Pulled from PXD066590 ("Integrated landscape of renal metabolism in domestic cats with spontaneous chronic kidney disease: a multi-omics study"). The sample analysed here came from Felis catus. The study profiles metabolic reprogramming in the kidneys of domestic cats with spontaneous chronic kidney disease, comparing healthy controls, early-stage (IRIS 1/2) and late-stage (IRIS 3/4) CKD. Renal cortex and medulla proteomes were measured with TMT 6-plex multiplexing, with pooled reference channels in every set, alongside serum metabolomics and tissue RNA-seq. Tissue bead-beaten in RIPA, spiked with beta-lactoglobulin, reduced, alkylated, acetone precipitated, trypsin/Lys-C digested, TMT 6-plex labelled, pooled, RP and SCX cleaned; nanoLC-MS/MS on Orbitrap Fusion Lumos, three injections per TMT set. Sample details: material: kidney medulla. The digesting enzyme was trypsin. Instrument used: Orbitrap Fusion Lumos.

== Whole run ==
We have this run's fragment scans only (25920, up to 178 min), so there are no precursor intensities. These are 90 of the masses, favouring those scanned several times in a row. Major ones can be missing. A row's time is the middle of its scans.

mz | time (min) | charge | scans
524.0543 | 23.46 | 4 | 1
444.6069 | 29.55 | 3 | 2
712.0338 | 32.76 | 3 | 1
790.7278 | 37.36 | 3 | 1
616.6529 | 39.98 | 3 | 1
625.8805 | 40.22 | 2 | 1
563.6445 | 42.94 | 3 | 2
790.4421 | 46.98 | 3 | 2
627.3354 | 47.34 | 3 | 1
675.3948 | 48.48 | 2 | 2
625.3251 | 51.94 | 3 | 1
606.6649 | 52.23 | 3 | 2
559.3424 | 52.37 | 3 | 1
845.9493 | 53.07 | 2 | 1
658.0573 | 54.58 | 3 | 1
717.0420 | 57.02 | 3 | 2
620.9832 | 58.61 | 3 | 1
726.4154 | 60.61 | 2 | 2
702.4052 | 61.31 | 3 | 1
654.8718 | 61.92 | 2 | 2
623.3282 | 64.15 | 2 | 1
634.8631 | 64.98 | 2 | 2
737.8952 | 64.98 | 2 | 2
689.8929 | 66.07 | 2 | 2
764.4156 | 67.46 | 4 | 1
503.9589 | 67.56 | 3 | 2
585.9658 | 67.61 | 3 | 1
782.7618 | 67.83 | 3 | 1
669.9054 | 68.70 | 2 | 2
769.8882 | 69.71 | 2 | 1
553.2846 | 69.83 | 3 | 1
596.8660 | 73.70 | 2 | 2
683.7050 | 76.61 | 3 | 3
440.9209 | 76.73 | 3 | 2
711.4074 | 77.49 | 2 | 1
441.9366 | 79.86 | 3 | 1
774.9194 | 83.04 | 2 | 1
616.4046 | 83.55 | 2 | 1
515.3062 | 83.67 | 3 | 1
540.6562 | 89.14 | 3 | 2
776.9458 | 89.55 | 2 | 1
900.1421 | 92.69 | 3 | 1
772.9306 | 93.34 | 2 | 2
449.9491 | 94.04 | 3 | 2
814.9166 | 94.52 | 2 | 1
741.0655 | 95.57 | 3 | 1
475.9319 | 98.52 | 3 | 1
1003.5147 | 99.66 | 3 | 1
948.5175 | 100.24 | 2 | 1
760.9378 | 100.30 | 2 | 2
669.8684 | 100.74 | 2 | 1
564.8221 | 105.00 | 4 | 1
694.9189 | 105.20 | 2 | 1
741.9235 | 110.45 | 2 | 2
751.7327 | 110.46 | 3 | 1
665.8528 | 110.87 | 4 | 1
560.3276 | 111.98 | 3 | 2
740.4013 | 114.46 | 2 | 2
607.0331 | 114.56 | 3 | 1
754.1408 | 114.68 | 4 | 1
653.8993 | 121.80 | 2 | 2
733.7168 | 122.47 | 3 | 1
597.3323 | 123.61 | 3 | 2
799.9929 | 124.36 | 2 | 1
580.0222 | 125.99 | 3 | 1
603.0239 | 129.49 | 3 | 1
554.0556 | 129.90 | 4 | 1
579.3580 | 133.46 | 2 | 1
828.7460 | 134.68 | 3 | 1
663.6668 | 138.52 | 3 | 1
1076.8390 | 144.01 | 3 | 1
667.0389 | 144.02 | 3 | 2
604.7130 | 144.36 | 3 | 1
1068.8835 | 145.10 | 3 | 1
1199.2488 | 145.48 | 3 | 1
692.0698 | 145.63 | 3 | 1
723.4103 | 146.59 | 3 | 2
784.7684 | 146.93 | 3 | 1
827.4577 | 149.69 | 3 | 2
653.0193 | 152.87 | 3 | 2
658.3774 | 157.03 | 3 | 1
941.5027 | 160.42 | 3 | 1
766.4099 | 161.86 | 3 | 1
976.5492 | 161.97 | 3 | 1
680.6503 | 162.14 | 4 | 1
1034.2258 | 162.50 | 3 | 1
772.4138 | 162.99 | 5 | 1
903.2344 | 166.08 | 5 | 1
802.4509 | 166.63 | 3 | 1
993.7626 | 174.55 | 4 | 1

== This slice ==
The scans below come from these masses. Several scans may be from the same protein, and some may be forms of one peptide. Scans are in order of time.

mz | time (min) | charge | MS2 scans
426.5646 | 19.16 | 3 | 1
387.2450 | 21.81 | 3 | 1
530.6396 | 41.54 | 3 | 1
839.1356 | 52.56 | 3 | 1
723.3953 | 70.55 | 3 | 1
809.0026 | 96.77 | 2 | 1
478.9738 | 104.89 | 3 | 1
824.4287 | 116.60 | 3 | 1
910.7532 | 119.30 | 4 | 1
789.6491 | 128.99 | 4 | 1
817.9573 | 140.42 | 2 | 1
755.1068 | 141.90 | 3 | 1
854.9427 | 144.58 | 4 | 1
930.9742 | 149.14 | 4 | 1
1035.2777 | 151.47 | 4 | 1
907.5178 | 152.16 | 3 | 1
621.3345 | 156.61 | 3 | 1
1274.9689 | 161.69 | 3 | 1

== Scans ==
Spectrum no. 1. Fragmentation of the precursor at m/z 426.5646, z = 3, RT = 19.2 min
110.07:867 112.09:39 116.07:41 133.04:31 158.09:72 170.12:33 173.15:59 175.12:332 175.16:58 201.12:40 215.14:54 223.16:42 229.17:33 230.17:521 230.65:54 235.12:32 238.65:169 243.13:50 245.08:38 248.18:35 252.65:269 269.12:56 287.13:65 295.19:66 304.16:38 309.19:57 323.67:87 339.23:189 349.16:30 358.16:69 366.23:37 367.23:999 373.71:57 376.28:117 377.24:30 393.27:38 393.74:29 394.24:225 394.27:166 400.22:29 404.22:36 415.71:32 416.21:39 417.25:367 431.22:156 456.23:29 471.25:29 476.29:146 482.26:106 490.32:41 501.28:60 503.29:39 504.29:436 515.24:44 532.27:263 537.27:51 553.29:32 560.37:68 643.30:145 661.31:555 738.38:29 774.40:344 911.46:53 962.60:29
Interpreted peaks: [(175.12, "y1"), (304.16, "y2"), (417.25, "y3"), (532.27, "y4"), (661.31, "y5"), (774.40, "y6"), (911.46, "y7"), (456.23, "y7++"), (367.23, "b1"), (504.29, "b2"), (252.65, "b2++"), (309.19, "b3++"), (373.71, "b4++"), (431.22, "b5++"), (158.09, "y1-NH3"), (287.13, "y2-NH3"), (400.22, "y3-NH3"), (515.24, "y4-NH3"), (643.30, "y5-H2O"), (339.23, "a1"), (476.29, "a2"), (215.14, "int LE-CO"), (243.13, "int LE"), (245.08, "int ED"), (358.16, "int LED"), (110.07, "imm(H)"), (112.09, "imm(R-NH3)"), (230.17, "cleaved tag")]
Putative peptide: [+229.1629]-HHLEDLER (0.99)

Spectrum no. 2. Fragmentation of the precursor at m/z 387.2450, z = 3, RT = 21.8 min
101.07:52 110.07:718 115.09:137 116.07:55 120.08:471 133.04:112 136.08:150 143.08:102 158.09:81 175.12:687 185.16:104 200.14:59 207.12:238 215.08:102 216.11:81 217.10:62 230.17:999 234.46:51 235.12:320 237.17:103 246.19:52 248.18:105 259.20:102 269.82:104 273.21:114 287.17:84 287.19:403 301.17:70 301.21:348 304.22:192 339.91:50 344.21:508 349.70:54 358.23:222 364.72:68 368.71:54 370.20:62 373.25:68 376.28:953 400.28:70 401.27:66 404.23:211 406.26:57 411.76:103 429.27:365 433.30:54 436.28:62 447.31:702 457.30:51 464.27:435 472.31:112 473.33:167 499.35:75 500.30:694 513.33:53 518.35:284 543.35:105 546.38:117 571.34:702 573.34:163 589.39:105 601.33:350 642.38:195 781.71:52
Interpreted peaks: [(376.28, "y1"), (447.31, "y2"), (518.35, "y3"), (589.39, "y4"), (287.19, "b1"), (358.23, "b2"), (429.27, "b3"), (500.30, "b4"), (571.34, "b5"), (642.38, "b6"), (259.20, "a1"), (401.27, "a3"), (472.31, "a4"), (543.35, "a5"), (230.17, "cleaved tag")]
Putative peptide: [+229.1629]-GAAAAAAAK[+229.1629] (0.99)

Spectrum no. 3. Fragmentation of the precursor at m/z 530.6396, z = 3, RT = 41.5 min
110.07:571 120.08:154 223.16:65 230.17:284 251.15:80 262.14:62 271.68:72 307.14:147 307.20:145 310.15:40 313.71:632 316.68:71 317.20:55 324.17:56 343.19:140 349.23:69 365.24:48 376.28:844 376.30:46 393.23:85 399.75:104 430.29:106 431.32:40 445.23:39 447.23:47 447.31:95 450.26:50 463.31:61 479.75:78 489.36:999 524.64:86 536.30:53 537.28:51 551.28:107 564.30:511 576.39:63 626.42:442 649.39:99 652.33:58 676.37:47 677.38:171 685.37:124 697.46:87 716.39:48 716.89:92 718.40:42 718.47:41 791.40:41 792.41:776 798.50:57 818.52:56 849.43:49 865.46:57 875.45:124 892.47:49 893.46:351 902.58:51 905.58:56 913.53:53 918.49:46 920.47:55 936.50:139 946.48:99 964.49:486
Interpreted peaks: [(376.28, "y1"), (489.36, "y2"), (626.42, "y3"), (313.71, "y3++"), (697.46, "y4"), (349.23, "y4++"), (798.50, "y5"), (399.75, "y5++"), (913.53, "y6"), (393.23, "b1"), (450.26, "b2"), (564.30, "b3"), (677.38, "b4"), (792.41, "b5"), (893.46, "b6"), (964.49, "b7"), (551.28, "b8++"), (875.45, "b6-H2O"), (946.48, "b7-H2O"), (365.24, "a1"), (536.30, "a3"), (649.39, "a4"), (865.46, "a6"), (936.50, "a7"), (524.64, "parent-H2O+++"), (223.16, "int HL-CO"), (251.15, "int HL"), (310.15, "int TAH"), (110.07, "imm(H)"), (230.17, "cleaved tag")]
Putative peptide: [+229.1629]-YGNIDTAHLK[+229.1629] (0.99)

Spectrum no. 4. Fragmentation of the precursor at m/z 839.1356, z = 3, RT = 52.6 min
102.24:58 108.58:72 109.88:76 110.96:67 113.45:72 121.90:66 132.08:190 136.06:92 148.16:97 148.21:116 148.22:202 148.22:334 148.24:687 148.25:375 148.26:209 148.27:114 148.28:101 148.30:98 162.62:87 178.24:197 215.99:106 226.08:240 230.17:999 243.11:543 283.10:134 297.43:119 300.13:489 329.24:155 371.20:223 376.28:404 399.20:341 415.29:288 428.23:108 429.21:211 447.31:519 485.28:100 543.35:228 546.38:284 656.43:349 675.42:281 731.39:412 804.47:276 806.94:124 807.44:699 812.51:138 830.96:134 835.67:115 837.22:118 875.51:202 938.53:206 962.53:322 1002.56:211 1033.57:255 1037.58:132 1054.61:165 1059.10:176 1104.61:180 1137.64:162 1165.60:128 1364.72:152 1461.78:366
Interpreted peaks: [(376.28, "y1"), (447.31, "y2"), (546.38, "y3"), (675.42, "y4"), (804.47, "y5"), (875.51, "y6"), (962.53, "y7"), (1033.57, "y8"), (1104.61, "y9"), (1364.72, "y11"), (1461.78, "y12"), (731.39, "y12++"), (938.53, "y14++"), (1002.56, "y15++"), (1059.10, "y16++"), (243.11, "b2"), (300.13, "b3"), (399.20, "b4"), (1054.61, "b8"), (226.08, "b2-NH3"), (283.10, "b3-NH3"), (371.20, "a4"), (415.29, "int GK[+229.1629]"), (429.21, "int PPYA"), (543.35, "int QGK[+229.1629]"), (656.43, "int IQGK[+229.1629]"), (230.17, "cleaved tag")]
Putative peptide: NQGVIQGK[+229.1629]PPYAASAEEVAK[+229.1629] (0.99)

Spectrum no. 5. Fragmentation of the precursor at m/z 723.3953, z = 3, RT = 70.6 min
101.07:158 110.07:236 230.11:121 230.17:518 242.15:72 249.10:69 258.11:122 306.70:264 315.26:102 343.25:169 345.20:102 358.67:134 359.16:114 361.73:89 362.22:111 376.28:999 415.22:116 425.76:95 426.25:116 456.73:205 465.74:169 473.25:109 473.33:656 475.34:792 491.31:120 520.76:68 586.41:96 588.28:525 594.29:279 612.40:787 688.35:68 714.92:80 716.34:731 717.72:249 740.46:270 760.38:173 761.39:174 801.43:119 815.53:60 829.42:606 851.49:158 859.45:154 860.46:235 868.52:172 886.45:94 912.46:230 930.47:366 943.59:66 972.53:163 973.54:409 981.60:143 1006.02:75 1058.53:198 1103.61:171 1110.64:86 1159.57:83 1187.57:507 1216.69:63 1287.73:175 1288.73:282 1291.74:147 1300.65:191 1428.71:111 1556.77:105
Interpreted peaks: [(376.28, "y1"), (475.34, "y2"), (612.40, "y3"), (306.70, "y3++"), (740.46, "y4"), (868.52, "y5"), (981.60, "y6"), (491.31, "y6++"), (1110.64, "y7"), (345.20, "b1"), (473.25, "b2"), (588.28, "b3"), (716.34, "b4"), (829.42, "b5"), (930.47, "b6"), (1058.53, "b7"), (1187.57, "b8"), (1300.65, "b9"), (1428.71, "b10"), (1556.77, "b11"), (362.22, "y4-NH3++"), (851.49, "y5-NH3"), (426.25, "y5-NH3++"), (912.46, "b6-H2O"), (688.35, "a4"), (801.43, "a5"), (1159.57, "a8"), (717.72, "parent-NH3+++"), (230.11, "int TQ"), (242.15, "int QL"), (258.11, "int QE"), (359.16, "int TQE"), (101.07, "imm(Q)"), (110.07, "imm(H)"), (230.17, "cleaved tag")]
Putative peptide: [+229.1629]-DQDQLTQELQQHVK[+229.1629] (0.99)
Likely interfering peptide: [+229.1629]-IC[+57.0215]QEVLPK[+229.1629]/2 at m/z 722.93, with y2 473.33, y3 586.41, b4 760.38, b5 859.45, b6 972.53

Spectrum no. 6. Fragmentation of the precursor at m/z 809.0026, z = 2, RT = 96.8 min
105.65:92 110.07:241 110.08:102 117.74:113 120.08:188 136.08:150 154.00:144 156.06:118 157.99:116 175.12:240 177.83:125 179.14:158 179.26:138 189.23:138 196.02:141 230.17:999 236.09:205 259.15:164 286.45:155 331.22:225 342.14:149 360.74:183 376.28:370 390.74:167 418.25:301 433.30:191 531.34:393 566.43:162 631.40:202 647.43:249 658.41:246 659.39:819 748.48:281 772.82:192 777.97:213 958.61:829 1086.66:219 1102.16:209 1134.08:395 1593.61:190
Interpreted peaks: [(376.28, "y1"), (433.30, "y2"), (647.43, "y4"), (748.48, "y5"), (958.61, "y7"), (1086.66, "y8"), (331.22, "b1"), (418.25, "b2"), (531.34, "b3"), (659.39, "b4"), (631.40, "a4"), (230.17, "cleaved tag")]
Putative peptide: [+229.1629]-TSLQPITTLGK[+229.1629] (0.99)

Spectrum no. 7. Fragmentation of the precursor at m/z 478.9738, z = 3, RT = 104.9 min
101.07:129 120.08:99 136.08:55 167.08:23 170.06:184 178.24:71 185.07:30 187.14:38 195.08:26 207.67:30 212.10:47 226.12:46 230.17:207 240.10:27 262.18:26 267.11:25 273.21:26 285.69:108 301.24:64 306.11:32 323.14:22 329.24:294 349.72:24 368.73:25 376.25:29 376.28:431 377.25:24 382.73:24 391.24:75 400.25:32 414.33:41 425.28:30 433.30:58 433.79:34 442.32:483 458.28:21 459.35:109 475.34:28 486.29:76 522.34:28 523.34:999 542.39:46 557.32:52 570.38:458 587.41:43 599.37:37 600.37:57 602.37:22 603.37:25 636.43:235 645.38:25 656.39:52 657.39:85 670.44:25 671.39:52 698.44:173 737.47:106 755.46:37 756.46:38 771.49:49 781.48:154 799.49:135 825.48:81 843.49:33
Interpreted peaks: [(376.28, "y1"), (523.34, "y2"), (262.18, "y2++"), (636.43, "y3"), (737.47, "y4"), (329.24, "b1"), (442.32, "b2"), (570.38, "b3"), (698.44, "b4"), (799.49, "b5"), (781.48, "b5-H2O"), (301.24, "a1"), (414.33, "a2"), (542.39, "a3"), (670.44, "a4"), (101.07, "imm(Q)"), (120.08, "imm(F)"), (230.17, "cleaved tag")]
Putative peptide: [+229.1629]-VIQQTLFK[+229.1629] (0.99)

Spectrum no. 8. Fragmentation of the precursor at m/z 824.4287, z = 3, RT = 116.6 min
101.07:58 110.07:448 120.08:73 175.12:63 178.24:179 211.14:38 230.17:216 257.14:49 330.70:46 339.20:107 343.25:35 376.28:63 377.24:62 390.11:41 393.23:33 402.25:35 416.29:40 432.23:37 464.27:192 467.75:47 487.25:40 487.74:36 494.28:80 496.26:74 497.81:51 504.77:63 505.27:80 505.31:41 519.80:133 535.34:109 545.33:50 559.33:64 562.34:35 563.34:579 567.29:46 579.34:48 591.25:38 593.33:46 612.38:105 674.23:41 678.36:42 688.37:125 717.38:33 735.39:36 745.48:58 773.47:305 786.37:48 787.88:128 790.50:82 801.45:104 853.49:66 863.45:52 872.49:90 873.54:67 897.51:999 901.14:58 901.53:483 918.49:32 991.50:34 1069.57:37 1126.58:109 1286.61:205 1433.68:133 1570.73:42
Interpreted peaks: [(175.12, "y1"), (402.25, "y3"), (612.38, "y5"), (897.51, "y8"), (1069.57, "y10"), (1126.58, "y11"), (1286.61, "y12"), (1433.68, "y13"), (1570.73, "y14"), (377.24, "b1"), (464.27, "b2"), (563.34, "b3"), (773.47, "b5"), (901.53, "b6"), (519.80, "b7++"), (593.33, "b8++"), (787.88, "b12++"), (545.33, "b3-H2O"), (535.34, "a3"), (745.48, "a5"), (873.54, "a6"), (211.14, "int PL"), (339.20, "int PLQ"), (390.11, "int C[+57.0215]GGD"), (101.07, "imm(Q)"), (110.07, "imm(H)"), (120.08, "imm(F)"), (230.17, "cleaved tag")]
Putative peptide: [+229.1629]-FSVPLQHFC[+57.0215]GGDPSTPIQVR (0.99)

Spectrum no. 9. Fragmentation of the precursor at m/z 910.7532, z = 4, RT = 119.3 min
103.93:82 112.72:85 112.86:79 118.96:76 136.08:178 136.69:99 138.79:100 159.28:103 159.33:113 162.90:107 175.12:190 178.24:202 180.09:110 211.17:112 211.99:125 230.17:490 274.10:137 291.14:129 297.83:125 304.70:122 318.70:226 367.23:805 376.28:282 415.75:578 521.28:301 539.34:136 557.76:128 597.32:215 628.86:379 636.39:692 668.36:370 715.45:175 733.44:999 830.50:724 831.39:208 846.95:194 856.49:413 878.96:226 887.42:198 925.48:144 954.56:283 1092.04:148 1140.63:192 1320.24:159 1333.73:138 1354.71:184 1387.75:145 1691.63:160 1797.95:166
Interpreted peaks: [(376.28, "y1"), (539.34, "y2"), (636.39, "y3"), (318.70, "y3++"), (733.44, "y4"), (830.50, "y5"), (415.75, "y5++"), (367.23, "b1"), (597.32, "b3"), (668.36, "b4"), (521.28, "b7++"), (1140.63, "b8"), (1354.71, "b10"), (856.49, "b11++"), (954.56, "b13++"), (274.10, "int SEG"), (136.08, "imm(Y)"), (230.17, "cleaved tag")]
Putative peptide: [+229.1629]-HTEAPLYVVDK[+229.1629]PVLEESEGLGSPPPYK[+229.1629] picked at isotope +1 (0.99)

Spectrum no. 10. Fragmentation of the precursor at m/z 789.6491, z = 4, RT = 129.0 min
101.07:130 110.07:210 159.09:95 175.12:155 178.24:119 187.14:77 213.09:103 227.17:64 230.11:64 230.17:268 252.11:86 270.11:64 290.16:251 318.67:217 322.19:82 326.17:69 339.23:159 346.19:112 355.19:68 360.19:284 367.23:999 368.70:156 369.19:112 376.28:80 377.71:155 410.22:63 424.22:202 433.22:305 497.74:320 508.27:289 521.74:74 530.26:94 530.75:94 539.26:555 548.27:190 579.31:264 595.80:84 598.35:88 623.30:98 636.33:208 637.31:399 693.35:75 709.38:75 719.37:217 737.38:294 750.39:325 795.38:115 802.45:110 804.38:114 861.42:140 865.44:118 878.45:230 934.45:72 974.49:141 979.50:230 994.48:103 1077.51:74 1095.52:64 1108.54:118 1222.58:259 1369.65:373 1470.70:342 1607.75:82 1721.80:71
Interpreted peaks: none
Putative peptide: unidentified

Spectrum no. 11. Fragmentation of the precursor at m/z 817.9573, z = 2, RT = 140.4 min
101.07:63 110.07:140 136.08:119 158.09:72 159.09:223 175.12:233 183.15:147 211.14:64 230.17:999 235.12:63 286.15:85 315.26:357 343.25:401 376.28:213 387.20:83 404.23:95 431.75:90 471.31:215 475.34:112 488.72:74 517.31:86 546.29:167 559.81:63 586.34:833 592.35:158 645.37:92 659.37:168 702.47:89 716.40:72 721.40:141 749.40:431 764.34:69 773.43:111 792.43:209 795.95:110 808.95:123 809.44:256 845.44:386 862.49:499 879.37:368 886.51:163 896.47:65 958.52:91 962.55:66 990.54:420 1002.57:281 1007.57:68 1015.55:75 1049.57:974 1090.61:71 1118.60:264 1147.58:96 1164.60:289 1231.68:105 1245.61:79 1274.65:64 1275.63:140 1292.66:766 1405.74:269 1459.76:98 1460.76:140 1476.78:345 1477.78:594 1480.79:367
Interpreted peaks: [(175.12, "y1"), (404.23, "y4"), (517.31, "y5"), (645.37, "y6"), (773.43, "y7"), (886.51, "y8"), (1049.57, "y9"), (1164.60, "y10"), (1292.66, "y11"), (343.25, "b1"), (471.31, "b2"), (586.34, "b3"), (749.40, "b4"), (862.49, "b5"), (990.54, "b6"), (1118.60, "b7"), (1231.68, "b8"), (158.09, "y1-NH3"), (286.15, "y3-NH3"), (387.20, "y4-NH3"), (1147.58, "y10-NH3"), (1274.65, "y11-H2O"), (1275.63, "y11-NH3"), (315.26, "a1"), (962.55, "a6"), (1090.61, "a7"), (808.95, "parent-H2O++"), (809.44, "parent-NH3++"), (101.07, "imm(Q)"), (136.08, "imm(Y)"), (230.17, "cleaved tag")]
Putative peptide: [+229.1629]-IQDYLQQLTGAR (0.99)

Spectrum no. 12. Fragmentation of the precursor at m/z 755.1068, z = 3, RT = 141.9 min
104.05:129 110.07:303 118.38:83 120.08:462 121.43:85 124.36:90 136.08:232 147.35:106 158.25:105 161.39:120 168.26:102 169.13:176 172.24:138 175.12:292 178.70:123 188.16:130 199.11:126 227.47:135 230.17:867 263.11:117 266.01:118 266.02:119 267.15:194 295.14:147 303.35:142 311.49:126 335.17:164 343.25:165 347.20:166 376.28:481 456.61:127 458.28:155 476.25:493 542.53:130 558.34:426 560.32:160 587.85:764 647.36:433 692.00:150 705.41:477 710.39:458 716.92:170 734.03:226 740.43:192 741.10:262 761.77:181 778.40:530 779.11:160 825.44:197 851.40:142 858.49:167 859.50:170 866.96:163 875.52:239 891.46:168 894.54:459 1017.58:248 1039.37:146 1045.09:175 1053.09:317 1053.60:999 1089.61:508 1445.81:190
Interpreted peaks: [(175.12, "y1"), (347.20, "y3"), (476.25, "y4"), (587.85, "y8++"), (1445.81, "y11"), (558.34, "b4"), (705.41, "b5"), (875.52, "b7"), (1089.61, "b9"), (894.54, "b13++"), (1045.09, "b16++"), (120.08, "imm(F)"), (230.17, "cleaved tag")]
Putative peptide: [+229.1629]-GTGLFIGVDLIK[+229.1629]DEATR (0.99)

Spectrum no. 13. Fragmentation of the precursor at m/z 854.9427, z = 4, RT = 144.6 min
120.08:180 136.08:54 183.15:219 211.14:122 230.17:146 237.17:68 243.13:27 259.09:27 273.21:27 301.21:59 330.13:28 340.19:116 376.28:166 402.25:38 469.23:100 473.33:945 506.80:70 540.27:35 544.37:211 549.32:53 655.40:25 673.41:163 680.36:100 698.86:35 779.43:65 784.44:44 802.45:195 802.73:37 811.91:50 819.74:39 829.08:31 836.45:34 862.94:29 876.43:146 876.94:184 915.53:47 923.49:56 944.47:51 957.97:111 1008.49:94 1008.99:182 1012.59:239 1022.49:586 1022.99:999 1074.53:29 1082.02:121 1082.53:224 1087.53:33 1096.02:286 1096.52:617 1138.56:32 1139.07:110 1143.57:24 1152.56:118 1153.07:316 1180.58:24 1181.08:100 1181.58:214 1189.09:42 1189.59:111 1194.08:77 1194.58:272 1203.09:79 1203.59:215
Interpreted peaks: [(376.28, "y1"), (473.33, "y2"), (237.17, "y2++"), (544.37, "y3"), (673.41, "y4"), (802.45, "y5"), (915.53, "y6"), (1012.59, "y7"), (506.80, "y7++"), (301.21, "b1"), (402.25, "b2"), (549.32, "b3"), (680.36, "b4"), (779.43, "b5"), (836.45, "b6"), (923.49, "b7"), (1143.57, "b9"), (698.86, "b11++"), (811.91, "b13++"), (876.43, "b14++"), (957.97, "b15++"), (1022.49, "b16++"), (1096.02, "b17++"), (1152.56, "b18++"), (1203.09, "b19++"), (655.40, "y4-H2O"), (784.44, "y5-H2O"), (1194.08, "b19-H2O++"), (1194.58, "b19-NH3++"), (273.21, "a1"), (183.15, "int PI-CO"), (211.14, "int PI"), (243.13, "int IE"), (259.09, "int EE"), (330.13, "int EEA"), (340.19, "int PIE"), (469.23, "int PIEE"), (540.27, "int PIEEA"), (120.08, "imm(F)"), (136.08, "imm(Y)"), (230.17, "cleaved tag"), (876.94, "b14++ 13C"), (1022.99, "b16++ 13C"), (1096.52, "b17++ 13C"), (1153.07, "b18++ 13C"), (1203.59, "b19++ 13C")]
Putative peptide: [+229.1629]-ATFMVGSYGPRPEEYEFLTPIEEAPK[+229.1629] (0.99)

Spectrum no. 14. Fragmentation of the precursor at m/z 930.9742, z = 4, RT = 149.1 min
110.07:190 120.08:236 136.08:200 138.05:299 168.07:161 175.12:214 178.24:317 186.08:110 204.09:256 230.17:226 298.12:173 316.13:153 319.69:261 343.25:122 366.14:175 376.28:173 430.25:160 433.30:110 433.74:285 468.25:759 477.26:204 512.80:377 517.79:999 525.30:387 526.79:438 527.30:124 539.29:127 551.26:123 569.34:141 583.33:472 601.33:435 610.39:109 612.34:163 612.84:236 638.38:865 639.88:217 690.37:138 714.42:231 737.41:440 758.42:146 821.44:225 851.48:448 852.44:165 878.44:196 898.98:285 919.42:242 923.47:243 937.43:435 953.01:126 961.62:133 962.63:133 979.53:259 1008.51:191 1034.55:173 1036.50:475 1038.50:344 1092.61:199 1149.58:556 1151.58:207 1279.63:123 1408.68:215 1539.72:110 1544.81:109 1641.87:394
Interpreted peaks: [(175.12, "y1"), (737.41, "y7"), (852.44, "y8"), (923.47, "y9"), (1038.50, "y10"), (1151.58, "y11"), (1279.63, "y12"), (1408.68, "y13"), (1539.72, "y14"), (525.30, "b3"), (638.38, "b4"), (319.69, "b4++"), (433.74, "b6++"), (477.26, "b7++"), (526.79, "b8++"), (583.33, "b9++"), (639.88, "b10++"), (468.25, "b7-H2O++"), (517.79, "b8-H2O++"), (610.39, "a4"), (298.12, "int PMS-H2O"), (316.13, "int PMS"), (110.07, "imm(H)"), (120.08, "imm(F)"), (230.17, "cleaved tag")]
Putative peptide: [+229.1629]-ASHLPMSVIIVGVGGADFEAMEQLDADGGPLHTR picked at isotope +1 (0.90)

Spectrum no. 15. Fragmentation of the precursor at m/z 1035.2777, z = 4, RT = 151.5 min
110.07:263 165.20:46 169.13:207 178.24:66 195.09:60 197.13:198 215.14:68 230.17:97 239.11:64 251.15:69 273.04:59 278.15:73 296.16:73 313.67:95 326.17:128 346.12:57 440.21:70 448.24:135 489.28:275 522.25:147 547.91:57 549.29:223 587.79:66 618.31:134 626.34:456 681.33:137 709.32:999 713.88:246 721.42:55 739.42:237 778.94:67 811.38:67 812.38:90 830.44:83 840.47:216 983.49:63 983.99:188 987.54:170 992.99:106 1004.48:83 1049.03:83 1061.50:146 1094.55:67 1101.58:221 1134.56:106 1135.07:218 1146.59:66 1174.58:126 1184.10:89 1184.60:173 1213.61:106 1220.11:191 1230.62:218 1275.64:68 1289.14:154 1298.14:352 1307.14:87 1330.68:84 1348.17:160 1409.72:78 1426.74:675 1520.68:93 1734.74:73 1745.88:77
Interpreted peaks: [(489.28, "y5"), (626.34, "y6"), (313.67, "y6++"), (739.42, "y7"), (840.47, "y8"), (987.54, "y9"), (1101.58, "y10"), (1230.62, "y11"), (1426.74, "y13"), (713.88, "y13++"), (1146.59, "y22++"), (448.24, "b2"), (549.29, "b3"), (709.32, "b4"), (1004.48, "b7"), (1061.50, "b8"), (1174.58, "b9"), (1275.64, "b10"), (1049.03, "b17++"), (1220.11, "b21++"), (1307.14, "b23++"), (1213.61, "y11-NH3"), (1409.72, "y13-NH3"), (983.49, "b16-H2O++"), (1298.14, "b23-H2O++"), (681.33, "a4"), (169.13, "int VP-CO"), (195.09, "int HG"), (197.13, "int VP"), (215.14, "int LT"), (239.11, "int TH"), (251.15, "int HI"), (278.15, "int PPT-H2O"), (296.16, "int PPT"), (326.17, "int PVE"), (346.12, "int TED"), (440.21, "int PVEN"), (110.07, "imm(H)"), (230.17, "cleaved tag")]
Putative peptide: [+229.1629]-SMTC[+57.0215]PPTGLTEDILTHIGN[+0.9840]VASSVPVENFTIHGGLSR (0.50); else [+229.1629]-SMTC[+57.0215]PPTGLTEDILTHIGNVASSVPVENFTIHGGLSR picked at isotope +1 (0.30)
Deamidation and a 13C precursor both add about 1 Da.

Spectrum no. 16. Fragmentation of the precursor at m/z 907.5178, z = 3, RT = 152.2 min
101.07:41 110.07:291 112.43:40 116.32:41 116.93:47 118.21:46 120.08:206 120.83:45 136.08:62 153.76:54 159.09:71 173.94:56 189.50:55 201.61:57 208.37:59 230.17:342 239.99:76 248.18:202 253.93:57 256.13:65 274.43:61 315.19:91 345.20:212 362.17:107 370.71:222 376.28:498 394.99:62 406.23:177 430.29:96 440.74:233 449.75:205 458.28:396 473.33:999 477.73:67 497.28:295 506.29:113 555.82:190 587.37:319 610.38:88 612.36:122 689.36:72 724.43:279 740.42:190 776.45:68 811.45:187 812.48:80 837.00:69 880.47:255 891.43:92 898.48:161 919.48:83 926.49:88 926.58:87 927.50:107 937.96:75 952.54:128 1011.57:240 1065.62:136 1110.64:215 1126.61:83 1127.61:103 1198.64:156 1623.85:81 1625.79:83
Interpreted peaks: [(376.28, "y1"), (473.33, "y2"), (587.37, "y3"), (724.43, "y4"), (952.54, "y6"), (1065.62, "y7"), (345.20, "b1"), (458.28, "b2"), (612.36, "b4"), (740.42, "b5"), (811.45, "b6"), (898.48, "b7"), (1011.57, "b8"), (1110.64, "b9"), (880.47, "b7-H2O"), (430.29, "a2"), (362.17, "int VFD"), (101.07, "imm(Q)"), (110.07, "imm(H)"), (120.08, "imm(F)"), (230.17, "cleaved tag")]
Putative peptide: [+229.1629]-DIPGQASLVFDVALLDLHNPK[+229.1629] (0.99)

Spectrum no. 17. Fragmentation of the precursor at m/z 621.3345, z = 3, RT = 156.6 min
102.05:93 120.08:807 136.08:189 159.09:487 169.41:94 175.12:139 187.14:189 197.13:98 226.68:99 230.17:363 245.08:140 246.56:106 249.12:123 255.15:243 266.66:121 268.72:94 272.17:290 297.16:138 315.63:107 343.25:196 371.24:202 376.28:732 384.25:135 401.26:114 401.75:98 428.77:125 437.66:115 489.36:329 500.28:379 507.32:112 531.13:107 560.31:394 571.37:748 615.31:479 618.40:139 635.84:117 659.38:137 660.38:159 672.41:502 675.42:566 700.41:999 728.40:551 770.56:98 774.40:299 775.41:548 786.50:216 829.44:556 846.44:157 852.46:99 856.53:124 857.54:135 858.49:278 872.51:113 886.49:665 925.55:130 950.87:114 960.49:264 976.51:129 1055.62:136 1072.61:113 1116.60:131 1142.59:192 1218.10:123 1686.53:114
Interpreted peaks: [(175.12, "y1"), (272.17, "y2"), (371.24, "y3"), (500.28, "y4"), (615.31, "y5"), (728.40, "y6"), (829.44, "y7"), (976.51, "y8"), (343.25, "b1"), (571.37, "b3"), (700.41, "b4"), (886.49, "b5"), (255.15, "y2-NH3"), (1116.60, "b7-H2O"), (672.41, "a4"), (858.49, "a5"), (197.13, "int VP"), (245.08, "int DE"), (249.12, "int FT"), (102.05, "imm(E)"), (120.08, "imm(F)"), (159.09, "imm(W)"), (230.17, "cleaved tag")]
Putative peptide: [+229.1629]-LLDEWFTLDEVPR (0.99)

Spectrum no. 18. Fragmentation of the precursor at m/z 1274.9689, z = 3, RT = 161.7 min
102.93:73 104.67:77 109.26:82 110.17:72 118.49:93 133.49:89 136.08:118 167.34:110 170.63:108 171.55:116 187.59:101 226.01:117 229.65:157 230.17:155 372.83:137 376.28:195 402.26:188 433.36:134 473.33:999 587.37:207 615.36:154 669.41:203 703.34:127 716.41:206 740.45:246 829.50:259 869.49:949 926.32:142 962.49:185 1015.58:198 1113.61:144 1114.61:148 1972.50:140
Interpreted peaks: [(376.28, "y1"), (473.33, "y2"), (587.37, "y3"), (716.41, "y4"), (829.50, "y5"), (1015.58, "y6"), (402.26, "b2"), (669.41, "b5"), (740.45, "b6"), (869.49, "b7"), (1113.61, "b9"), (136.08, "imm(Y)"), (230.17, "cleaved tag"), (1114.61, "b9 13C")]
Putative peptide: [+229.1629]-TAPVAAEPFLSGTSSNYVEEMYYAWLENPK[+229.1629] (0.90)

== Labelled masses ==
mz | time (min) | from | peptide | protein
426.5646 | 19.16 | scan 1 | [+229.1629]-HHLEDLER | SERPING1
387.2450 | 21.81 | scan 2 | [+229.1629]-GAAAAAAAK[+229.1629] | Large ribosomal subunit protein eL14 (A0ABI7WMV8)
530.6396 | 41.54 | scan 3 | [+229.1629]-YGNIDTAHLK[+229.1629] | GLDC
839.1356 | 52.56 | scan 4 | NQGVIQGK[+229.1629]PPYAASAEEVAK[+229.1629] | FAM120A
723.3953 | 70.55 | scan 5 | [+229.1629]-DQDQLTQELQQHVK[+229.1629] | ACSM1
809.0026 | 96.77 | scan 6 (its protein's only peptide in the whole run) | [+229.1629]-TSLQPITTLGK[+229.1629] | PTK7 (rests on one peptide)
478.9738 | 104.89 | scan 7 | [+229.1629]-VIQQTLFK[+229.1629] | ACSM1
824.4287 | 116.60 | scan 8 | [+229.1629]-FSVPLQHFC[+57.0215]GGDPSTPIQVR | CPNE1
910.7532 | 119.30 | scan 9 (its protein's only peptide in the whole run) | [+229.1629]-HTEAPLYVVDK[+229.1629]PVLEESEGLGSPPPYK[+229.1629] picked at isotope +1 | PTK7 (rests on one peptide)
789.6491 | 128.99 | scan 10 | no label | -
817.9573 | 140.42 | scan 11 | [+229.1629]-IQDYLQQLTGAR | GLRX
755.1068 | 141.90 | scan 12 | [+229.1629]-GTGLFIGVDLIK[+229.1629]DEATR | PHYKPL
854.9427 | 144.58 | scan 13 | [+229.1629]-ATFMVGSYGPRPEEYEFLTPIEEAPK[+229.1629] | ARHGDIB
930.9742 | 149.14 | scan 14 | [+229.1629]-ASHLPMSVIIVGVGGADFEAMEQLDADGGPLHTR picked at isotope +1 | CPNE1
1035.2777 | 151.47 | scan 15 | [+229.1629]-SMTC[+57.0215]PPTGLTEDILTHIGN[+0.9840]VASSVPVENFTIHGGLSR (uncertain) | OGDH, if the peptide is right
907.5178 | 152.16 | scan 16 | [+229.1629]-DIPGQASLVFDVALLDLHNPK[+229.1629] | FKBP9
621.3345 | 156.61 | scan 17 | [+229.1629]-LLDEWFTLDEVPR | ESYT2
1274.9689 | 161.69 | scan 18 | [+229.1629]-TAPVAAEPFLSGTSSNYVEEMYYAWLENPK[+229.1629] | OGDH

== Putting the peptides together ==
- Scans 5 and 7: 2 peptides of medium-chain acyl-CoA ligase (ACSM1, A0ABI7Z394). These scans cover residues 301-308 and 525-538 of its 577 residues.
- Scans 6 and 9: 2 peptides of Protein tyrosine kinase 7 (inactive) (PTK7, A0ABI8AJ83). These scans cover residues 674-700 and 794-804 of its 1070 residues.
- Scans 8 and 14: 2 peptides of C2 domain-containing protein (CPNE1, A0ABI7ZVQ2). These scans cover residues 273-292 and 519-552 of its 618 residues.